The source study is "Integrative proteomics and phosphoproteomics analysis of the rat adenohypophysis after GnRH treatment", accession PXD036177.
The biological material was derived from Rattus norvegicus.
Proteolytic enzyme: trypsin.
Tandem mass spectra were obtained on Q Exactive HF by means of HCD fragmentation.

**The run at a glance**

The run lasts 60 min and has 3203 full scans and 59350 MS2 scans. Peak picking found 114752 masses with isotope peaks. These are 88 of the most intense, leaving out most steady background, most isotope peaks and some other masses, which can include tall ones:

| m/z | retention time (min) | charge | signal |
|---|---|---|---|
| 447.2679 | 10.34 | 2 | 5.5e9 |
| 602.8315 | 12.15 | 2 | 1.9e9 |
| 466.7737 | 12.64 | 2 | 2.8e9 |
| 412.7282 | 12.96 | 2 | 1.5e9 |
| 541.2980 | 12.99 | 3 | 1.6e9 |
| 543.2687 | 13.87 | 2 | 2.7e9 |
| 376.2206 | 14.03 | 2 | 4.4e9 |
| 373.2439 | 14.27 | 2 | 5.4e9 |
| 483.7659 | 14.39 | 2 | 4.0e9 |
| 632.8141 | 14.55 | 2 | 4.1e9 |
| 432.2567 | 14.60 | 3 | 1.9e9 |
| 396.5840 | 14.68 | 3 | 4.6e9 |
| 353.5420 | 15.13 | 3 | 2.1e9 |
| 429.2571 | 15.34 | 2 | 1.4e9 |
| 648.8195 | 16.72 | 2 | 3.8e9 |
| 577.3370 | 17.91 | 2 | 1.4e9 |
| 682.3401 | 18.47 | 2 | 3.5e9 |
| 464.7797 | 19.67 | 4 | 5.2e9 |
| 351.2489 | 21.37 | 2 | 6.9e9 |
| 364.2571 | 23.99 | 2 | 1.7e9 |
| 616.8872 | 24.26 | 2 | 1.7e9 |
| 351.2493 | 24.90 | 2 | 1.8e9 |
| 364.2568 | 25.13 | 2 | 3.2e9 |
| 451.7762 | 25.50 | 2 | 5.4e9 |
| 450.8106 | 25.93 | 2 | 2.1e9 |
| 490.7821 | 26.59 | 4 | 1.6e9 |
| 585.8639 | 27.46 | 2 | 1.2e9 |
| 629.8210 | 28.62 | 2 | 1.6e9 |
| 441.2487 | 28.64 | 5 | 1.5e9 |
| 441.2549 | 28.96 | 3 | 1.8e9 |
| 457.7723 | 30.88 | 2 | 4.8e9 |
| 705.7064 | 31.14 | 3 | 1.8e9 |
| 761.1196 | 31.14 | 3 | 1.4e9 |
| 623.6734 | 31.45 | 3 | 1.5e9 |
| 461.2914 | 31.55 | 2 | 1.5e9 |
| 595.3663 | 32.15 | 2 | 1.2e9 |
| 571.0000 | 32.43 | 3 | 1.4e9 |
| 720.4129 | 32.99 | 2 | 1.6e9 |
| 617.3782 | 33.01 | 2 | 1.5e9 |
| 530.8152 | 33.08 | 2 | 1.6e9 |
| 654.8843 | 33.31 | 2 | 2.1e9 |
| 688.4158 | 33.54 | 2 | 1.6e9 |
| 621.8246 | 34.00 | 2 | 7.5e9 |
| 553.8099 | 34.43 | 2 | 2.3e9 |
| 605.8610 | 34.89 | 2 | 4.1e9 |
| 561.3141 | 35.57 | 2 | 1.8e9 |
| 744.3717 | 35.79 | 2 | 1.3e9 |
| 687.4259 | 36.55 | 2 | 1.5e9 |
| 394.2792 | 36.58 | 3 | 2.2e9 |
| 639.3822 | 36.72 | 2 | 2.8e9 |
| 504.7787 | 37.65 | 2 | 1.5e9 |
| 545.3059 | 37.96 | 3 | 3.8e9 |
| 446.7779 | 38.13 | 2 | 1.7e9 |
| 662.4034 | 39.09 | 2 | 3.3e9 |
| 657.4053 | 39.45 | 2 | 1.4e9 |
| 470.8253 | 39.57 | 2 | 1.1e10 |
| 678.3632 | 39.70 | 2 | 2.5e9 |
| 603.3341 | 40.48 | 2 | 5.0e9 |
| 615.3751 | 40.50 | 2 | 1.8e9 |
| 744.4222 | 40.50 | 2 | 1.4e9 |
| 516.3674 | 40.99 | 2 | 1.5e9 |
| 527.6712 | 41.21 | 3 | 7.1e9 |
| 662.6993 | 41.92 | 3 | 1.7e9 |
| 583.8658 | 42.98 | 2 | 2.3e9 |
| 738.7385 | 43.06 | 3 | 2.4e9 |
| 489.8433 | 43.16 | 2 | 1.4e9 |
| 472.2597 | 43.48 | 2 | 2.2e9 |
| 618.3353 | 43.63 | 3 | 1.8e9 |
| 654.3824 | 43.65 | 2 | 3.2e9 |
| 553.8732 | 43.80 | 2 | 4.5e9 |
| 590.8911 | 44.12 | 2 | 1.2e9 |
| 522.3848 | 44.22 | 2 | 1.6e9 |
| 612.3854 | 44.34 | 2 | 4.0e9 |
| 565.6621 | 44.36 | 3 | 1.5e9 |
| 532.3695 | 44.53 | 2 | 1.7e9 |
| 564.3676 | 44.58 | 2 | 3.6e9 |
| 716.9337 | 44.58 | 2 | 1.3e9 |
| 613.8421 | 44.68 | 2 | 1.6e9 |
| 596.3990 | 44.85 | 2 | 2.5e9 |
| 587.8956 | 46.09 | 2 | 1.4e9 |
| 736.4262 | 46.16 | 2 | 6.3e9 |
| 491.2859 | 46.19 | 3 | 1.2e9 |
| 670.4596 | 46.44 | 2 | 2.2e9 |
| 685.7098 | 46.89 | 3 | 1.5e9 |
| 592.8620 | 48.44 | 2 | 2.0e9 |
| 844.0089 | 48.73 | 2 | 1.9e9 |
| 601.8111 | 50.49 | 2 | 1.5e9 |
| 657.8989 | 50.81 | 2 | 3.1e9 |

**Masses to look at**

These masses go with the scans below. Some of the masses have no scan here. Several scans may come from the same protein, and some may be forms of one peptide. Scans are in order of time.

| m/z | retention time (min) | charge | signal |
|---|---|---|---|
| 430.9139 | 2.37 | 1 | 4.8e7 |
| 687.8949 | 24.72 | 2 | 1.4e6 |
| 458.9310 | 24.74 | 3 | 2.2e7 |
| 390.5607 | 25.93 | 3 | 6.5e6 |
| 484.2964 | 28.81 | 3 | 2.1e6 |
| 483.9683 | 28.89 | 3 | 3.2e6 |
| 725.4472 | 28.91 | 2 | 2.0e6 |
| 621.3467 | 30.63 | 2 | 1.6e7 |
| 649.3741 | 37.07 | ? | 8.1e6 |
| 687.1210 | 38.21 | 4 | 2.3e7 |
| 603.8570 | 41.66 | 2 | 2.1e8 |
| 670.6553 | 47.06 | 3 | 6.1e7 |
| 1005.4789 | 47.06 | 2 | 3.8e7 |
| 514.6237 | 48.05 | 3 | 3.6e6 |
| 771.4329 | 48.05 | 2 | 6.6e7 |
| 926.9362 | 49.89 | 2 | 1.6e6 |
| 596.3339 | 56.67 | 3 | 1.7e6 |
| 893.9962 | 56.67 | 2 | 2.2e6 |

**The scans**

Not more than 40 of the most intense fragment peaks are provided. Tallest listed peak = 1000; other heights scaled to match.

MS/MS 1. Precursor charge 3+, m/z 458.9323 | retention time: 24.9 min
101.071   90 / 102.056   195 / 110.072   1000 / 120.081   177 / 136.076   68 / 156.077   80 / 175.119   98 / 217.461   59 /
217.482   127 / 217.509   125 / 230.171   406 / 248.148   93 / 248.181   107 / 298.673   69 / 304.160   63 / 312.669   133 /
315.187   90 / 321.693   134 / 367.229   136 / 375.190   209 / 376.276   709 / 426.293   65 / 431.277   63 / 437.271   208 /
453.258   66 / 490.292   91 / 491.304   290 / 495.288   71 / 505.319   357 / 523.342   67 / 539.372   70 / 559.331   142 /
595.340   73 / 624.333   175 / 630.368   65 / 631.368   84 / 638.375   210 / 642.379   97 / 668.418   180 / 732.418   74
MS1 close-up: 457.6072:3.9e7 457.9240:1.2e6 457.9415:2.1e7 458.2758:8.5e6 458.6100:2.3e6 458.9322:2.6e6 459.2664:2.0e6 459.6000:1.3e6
Peptide: [+229.1629]-HQEIFDK[+229.1629], near certain, 99%
Source protein: Dedicator of cyto-kinesis 1 (Dock1, A0ABK0LYE1)
Explained peaks:
110.07 → imm H
376.28 → y1
230.17 → cleaved tag
491.30 → y2
638.38 → y3
102.06 → imm E
120.08 → imm F
624.33 → b3
367.23 → b1
312.67 → b3++
248.15 → b2++
101.07 → imm Q
495.29 → b2
453.26 → parent-NH3+++
304.16 → b3-NH3++

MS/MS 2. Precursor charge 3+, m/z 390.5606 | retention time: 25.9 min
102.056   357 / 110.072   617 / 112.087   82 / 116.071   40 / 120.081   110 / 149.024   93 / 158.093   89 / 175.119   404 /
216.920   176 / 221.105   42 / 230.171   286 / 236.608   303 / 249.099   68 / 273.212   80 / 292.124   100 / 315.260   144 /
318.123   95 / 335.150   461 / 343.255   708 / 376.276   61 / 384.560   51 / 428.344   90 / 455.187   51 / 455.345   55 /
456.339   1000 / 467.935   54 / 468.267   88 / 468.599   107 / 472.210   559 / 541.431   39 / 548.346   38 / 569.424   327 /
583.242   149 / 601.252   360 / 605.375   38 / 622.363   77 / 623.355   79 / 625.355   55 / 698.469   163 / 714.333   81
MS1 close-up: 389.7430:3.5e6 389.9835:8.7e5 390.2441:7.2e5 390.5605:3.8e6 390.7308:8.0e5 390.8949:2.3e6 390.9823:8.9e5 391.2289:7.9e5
Peptide: [+229.1629]-ILLEHC[+57.0215]R, toss-up, 55% or [+229.1629]-LLLEHC[+57.0215]R, toss-up, 40%
Source protein: Dedicator of cyto-kinesis 1 (Dock1, A0ABK0LYE1)
Explained peaks (best match):
456.34 → b2
343.26 → b1
110.07 → imm H
472.21 → y3
335.15 → y2
175.12 → y1
601.25 → y4
102.06 → imm E
569.42 → b3
236.61 → y3++
230.17 → cleaved tag
698.47 → b4
583.24 → y4-H2O
315.26 → a1
292.12 → y4-H2O++
318.12 → y2-NH3
428.34 → a2
158.09 → y1-NH3
112.09 → imm R-NH3
714.33 → y5
384.56 → parent-H2O+++
455.19 → y3-NH3
541.43 → a3

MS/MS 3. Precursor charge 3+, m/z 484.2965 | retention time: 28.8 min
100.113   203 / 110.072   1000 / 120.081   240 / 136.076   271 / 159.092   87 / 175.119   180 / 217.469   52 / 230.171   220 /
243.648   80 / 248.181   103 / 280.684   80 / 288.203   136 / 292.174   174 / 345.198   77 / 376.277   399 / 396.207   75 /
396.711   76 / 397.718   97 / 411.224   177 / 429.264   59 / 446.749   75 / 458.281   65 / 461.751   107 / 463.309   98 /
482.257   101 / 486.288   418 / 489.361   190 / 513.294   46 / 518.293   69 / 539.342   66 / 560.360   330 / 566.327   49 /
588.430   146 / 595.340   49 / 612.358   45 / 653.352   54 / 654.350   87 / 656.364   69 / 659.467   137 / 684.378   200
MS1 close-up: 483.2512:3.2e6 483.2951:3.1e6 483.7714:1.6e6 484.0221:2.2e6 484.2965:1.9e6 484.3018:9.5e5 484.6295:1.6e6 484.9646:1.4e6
Peptide: [+229.1629]-QQPPPLPSK[+229.1629] with an M+1 precursor, very likely, 90%
Source protein: Dedicator of cyto-kinesis 1 (Dock1, A0ABK0LYE1)
Explained peaks:
486.29 → b2
376.28 → y1
560.36 → y3
230.17 → cleaved tag
463.31 → y2
280.68 → y3++

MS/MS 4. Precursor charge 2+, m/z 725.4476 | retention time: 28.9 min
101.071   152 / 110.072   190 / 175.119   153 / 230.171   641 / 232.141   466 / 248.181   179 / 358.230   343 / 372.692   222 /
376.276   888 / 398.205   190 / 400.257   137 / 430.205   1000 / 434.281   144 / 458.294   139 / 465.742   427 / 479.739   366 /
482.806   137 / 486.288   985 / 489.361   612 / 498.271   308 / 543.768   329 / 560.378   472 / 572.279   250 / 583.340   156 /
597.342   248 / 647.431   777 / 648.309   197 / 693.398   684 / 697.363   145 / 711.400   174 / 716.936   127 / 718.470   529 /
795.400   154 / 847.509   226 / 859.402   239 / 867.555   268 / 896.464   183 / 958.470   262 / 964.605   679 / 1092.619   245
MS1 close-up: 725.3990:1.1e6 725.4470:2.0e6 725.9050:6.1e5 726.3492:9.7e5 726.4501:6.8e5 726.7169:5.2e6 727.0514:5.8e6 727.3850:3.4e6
Peptide: [+229.1629]-QQPPPLPSK[+229.1629], very likely, 95%
Source protein: Dedicator of cyto-kinesis 1 (Dock1, A0ABK0LYE1)
Explained peaks:
486.29 → b2
376.28 → y1
964.61 → y7
230.17 → cleaved tag
358.23 → b1
867.56 → y6
583.34 → b3
101.07 → imm Q
434.28 → y6++
458.29 → a2
482.81 → y7++
716.94 → parent-NH3++

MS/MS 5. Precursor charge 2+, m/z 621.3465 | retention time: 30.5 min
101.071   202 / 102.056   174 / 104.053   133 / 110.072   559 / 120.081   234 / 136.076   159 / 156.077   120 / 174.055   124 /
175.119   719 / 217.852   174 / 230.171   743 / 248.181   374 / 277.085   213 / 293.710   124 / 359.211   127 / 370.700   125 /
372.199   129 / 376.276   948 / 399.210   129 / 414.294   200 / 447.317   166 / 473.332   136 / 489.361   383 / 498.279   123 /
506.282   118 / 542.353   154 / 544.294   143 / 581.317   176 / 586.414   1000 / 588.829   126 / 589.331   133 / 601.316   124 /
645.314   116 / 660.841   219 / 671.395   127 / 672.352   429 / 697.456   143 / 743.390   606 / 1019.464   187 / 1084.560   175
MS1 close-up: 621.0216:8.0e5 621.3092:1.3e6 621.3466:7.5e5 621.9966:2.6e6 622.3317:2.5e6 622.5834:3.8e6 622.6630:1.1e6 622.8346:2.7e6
Peptide: [+229.1629]-EFPHLVDR, toss-up, 55% or [+229.1629]-EFIYRER, toss-up, 40%
Source protein: Dedicator of cyto-kinesis 1 (Dock1, A0ABK0LYE1), if the peptide is right
Explained peaks (best match):
230.17 → cleaved tag
175.12 → y1
110.07 → imm H
120.08 → imm F
102.06 → imm E
359.21 → b1
370.70 → b4++
506.28 → b2

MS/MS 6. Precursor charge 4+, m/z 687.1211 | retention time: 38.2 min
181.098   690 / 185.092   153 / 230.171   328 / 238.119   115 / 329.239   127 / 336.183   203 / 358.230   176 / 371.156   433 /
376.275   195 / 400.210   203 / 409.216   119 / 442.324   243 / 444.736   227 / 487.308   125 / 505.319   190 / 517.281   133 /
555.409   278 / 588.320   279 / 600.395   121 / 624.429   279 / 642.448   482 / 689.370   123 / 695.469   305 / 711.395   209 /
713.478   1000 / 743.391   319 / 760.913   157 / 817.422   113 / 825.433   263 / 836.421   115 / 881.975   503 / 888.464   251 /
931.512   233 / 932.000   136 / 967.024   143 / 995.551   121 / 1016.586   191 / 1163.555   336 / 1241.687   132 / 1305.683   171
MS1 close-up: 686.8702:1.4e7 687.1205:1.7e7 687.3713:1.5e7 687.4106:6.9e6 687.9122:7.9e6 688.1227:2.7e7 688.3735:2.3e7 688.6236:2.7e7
Peptide: [+229.1629]-VIISAPSTDVPMFVM[+15.9949]GVNHEK[+229.1629], likely, 80% or [+229.1629]-VIISAPSTDVPM[+15.9949]FVMGVNHEK[+229.1629], long shot, 5%
Source protein: a variant or close relative of Glyceraldehyde-3-phosphate dehydrogenase (Gapdh, P04797)
Explained peaks (best match):
713.48 → b5
642.45 → b4
230.17 → cleaved tag
695.47 → b5-H2O
624.43 → b4-H2O
555.41 → b3
442.32 → b2
376.28 → y1
505.32 → y2
1305.68 → y9
1241.69 → y9-CH4SO
329.24 → b1
487.31 → y2-H2O
995.55 → y7-CH4SO

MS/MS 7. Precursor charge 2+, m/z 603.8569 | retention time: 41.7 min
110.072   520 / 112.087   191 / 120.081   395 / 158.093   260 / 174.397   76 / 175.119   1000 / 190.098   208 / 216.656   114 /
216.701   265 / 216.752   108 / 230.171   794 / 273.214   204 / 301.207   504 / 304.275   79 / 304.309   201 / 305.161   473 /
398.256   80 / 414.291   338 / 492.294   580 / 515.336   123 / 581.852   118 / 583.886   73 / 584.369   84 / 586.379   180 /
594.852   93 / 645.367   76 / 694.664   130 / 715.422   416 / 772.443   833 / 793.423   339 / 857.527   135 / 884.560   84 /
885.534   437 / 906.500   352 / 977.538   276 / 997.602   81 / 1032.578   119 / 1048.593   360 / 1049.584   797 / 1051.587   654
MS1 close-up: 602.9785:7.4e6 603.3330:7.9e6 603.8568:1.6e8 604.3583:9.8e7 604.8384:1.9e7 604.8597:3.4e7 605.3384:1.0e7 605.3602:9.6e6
Peptide: [+229.1629]-AITIFQER, toss-up, 45% or other, toss-up, 55%
Source protein: a variant or close relative of Glyceraldehyde-3-phosphate dehydrogenase (Gapdh, P04797), if the peptide is right
Explained peaks:
175.12 → y1
230.17 → cleaved tag
301.21 → b1
885.53 → b6-H2O
120.08 → imm F
906.50 → y7
793.42 → y6
414.29 → b2
158.09 → y1-NH3
273.21 → a1
112.09 → imm R-NH3
515.34 → b3
1032.58 → b7
594.85 → parent-H2O++

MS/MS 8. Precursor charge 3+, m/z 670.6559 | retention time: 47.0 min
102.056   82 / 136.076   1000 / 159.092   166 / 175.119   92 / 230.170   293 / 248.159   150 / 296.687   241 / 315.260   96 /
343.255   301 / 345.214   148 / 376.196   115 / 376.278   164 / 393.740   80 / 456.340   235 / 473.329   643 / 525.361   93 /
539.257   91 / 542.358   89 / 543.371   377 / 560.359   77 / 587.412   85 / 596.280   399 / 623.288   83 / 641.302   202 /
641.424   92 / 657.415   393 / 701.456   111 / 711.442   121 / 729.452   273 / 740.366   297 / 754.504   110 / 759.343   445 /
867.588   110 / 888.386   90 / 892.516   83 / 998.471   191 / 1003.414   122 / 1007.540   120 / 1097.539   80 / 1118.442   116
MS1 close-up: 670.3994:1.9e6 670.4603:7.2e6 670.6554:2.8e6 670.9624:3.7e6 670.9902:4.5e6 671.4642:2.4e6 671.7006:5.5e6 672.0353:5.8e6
Peptide: [+229.1629]-LISWYDN[+0.9840]EYGYSNR, near certain, 99%
Source protein: Glyceraldehyde-3-phosphate dehydrogenase (Gapdh, P04797)
Explained peaks:
136.08 → imm Y
759.34 → y6
596.28 → y5
543.37 → b3
343.26 → b1
230.17 → cleaved tag
729.45 → b4
456.34 → b2
159.09 → imm W
1003.41 → y8
711.44 → b4-H2O
1007.54 → b6
1118.44 → y9
376.20 → y3
701.46 → a4
315.26 → a1
525.36 → b3-H2O
175.12 → y1
539.26 → y4
888.39 → y7
892.52 → b5
102.06 → imm E

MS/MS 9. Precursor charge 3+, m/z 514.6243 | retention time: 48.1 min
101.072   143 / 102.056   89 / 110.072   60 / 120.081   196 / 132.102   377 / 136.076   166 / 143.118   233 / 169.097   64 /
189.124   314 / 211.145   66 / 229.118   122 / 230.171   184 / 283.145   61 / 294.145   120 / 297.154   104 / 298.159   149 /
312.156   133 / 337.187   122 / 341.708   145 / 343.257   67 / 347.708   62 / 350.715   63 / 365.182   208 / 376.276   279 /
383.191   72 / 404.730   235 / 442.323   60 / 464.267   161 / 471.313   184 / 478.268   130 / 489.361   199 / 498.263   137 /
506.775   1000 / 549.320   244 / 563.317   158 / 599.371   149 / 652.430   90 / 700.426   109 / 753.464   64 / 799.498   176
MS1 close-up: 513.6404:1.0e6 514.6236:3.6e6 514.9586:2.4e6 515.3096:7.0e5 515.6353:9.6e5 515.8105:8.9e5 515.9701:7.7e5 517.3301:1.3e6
Peptide: [+229.1629]-VIHDNFGIVEGL, near certain, 99%
Source protein: Glyceraldehyde-3-phosphate dehydrogenase (Gapdh, P04797)
Explained peaks:
506.78 → b7++
132.10 → y1
189.12 → y2
404.73 → b5++
120.08 → imm F
230.17 → cleaved tag
563.32 → b8++
498.26 → b7-NH3++
478.27 → b6++
229.12 → internal-VE
102.06 → imm E
347.71 → b4++
442.32 → b2
110.07 → imm H

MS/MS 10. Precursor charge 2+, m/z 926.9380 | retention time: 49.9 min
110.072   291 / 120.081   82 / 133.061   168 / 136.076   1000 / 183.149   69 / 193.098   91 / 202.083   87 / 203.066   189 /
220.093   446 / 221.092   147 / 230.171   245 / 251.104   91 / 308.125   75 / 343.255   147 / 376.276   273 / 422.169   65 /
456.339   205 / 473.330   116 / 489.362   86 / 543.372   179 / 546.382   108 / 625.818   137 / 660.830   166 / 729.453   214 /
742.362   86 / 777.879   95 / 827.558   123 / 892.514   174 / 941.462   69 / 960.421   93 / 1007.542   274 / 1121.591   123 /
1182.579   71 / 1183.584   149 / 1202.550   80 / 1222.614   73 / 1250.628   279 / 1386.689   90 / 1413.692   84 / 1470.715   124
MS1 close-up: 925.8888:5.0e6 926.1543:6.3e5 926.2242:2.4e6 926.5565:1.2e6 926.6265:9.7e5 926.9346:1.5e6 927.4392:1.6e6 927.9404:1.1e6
Against scan 8, the neutral mass is about 157.08 Da lighter. Shared peaks include that scan's b1, b2, b3, b4, b5 and b6.
Peptide: [+229.1629]-LISWYDNEYGYSN, near certain, 99%
Source protein: Glyceraldehyde-3-phosphate dehydrogenase (Gapdh, P04797)
Explained peaks:
136.08 → imm Y
220.09 → y2
1250.63 → b8
1007.54 → b6
230.17 → cleaved tag
729.45 → b4
456.34 → b2
203.07 → y2-NH3
543.37 → b3
892.51 → b5
133.06 → y1
343.26 → b1
221.09 → internal-YG
1470.72 → b10
1121.59 → b7
251.10 → internal-YS
193.10 → internal-YG-CO
202.08 → y2-H2O
1413.69 → b9
308.13 → internal-GYS
422.17 → y4-H2O

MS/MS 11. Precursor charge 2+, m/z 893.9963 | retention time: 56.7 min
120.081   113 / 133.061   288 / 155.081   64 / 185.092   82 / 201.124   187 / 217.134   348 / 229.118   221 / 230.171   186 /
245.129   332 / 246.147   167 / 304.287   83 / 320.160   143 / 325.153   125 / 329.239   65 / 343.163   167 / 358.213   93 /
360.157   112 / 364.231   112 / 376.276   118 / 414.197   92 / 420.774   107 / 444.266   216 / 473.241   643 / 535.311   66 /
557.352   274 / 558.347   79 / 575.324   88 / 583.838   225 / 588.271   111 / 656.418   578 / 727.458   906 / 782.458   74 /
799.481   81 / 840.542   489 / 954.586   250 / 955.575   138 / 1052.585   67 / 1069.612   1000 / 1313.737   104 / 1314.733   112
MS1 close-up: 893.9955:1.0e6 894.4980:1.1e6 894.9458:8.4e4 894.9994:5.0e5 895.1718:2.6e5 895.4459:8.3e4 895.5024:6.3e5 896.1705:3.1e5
Peptide: [+229.1629]-VDIVAINDPFIDLN, near certain, 99%
Source protein: Glyceraldehyde-3-phosphate dehydrogenase (Gapdh, P04797)
Explained peaks:
1069.61 → b8
727.46 → b5
473.24 → internal-DPFI
656.42 → b4
840.54 → b6
217.13 → internal-PF-CO
245.13 → internal-PF
133.06 → y1
557.35 → b3
954.59 → b7
229.12 → y2-NH3
444.27 → b2
230.17 → cleaved tag
246.15 → y2
343.16 → y3-H2O
120.08 → imm F
360.16 → internal-DPF
1314.73 → b10 iso1
1313.74 → b10
358.21 → internal-PFI
414.20 → internal-AIND
1052.59 → b8-NH3
329.24 → b1

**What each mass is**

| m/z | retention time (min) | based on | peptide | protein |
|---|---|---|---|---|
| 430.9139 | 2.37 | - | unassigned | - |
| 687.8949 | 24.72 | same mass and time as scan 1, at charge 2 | [+229.1629]-HQEIFDK[+229.1629] | Dock1 |
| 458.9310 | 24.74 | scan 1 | [+229.1629]-HQEIFDK[+229.1629] | Dock1 |
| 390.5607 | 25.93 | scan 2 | [+229.1629]-ILLEHC[+57.0215]R (I or L uncertain) | Dock1 |
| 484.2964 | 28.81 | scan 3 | [+229.1629]-QQPPPLPSK[+229.1629] with an M+1 precursor | Dock1 |
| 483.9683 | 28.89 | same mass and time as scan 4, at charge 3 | [+229.1629]-QQPPPLPSK[+229.1629] | Dock1 |
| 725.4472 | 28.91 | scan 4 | [+229.1629]-QQPPPLPSK[+229.1629] | Dock1 |
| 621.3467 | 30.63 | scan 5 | [+229.1629]-EFPHLVDR (uncertain) | Dock1, if the peptide is right |
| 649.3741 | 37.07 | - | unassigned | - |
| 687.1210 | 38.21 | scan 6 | [+229.1629]-VIISAPSTDVPMFVM[+15.9949]GVNHEK[+229.1629] (site uncertain) | a variant or close relative of Gapdh |
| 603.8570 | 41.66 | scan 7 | [+229.1629]-AITIFQER (only a guess) | a variant or close relative of Gapdh, if the peptide is right |
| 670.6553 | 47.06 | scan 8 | [+229.1629]-LISWYDN[+0.9840]EYGYSNR | Gapdh |
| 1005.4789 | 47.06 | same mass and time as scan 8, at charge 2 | [+229.1629]-LISWYDN[+0.9840]EYGYSNR | Gapdh |
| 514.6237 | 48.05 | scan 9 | [+229.1629]-VIHDNFGIVEGL | Gapdh |
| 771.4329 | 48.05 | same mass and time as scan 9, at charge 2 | [+229.1629]-VIHDNFGIVEGL | Gapdh |
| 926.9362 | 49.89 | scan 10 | [+229.1629]-LISWYDNEYGYSN | Gapdh |
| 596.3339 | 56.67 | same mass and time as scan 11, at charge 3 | [+229.1629]-VDIVAINDPFIDLN | Gapdh |
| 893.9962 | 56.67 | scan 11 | [+229.1629]-VDIVAINDPFIDLN | Gapdh |

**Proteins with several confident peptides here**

- Scans 1, 2, 3 and 4: 3 peptides of Dedicator of cyto-kinesis 1 (Dock1, A0ABK0LYE1). These scans cover residues 1173-1179, 1727-1733 and 1855-1863 of its 1885 residues. Scan 5 may belong here too.
- Scans 6, 8, 9, 10 and 11: 5 peptides of Glyceraldehyde-3-phosphate dehydrogenase (Gapdh, P04797) or of its close relatives. Scan 7 may belong here too.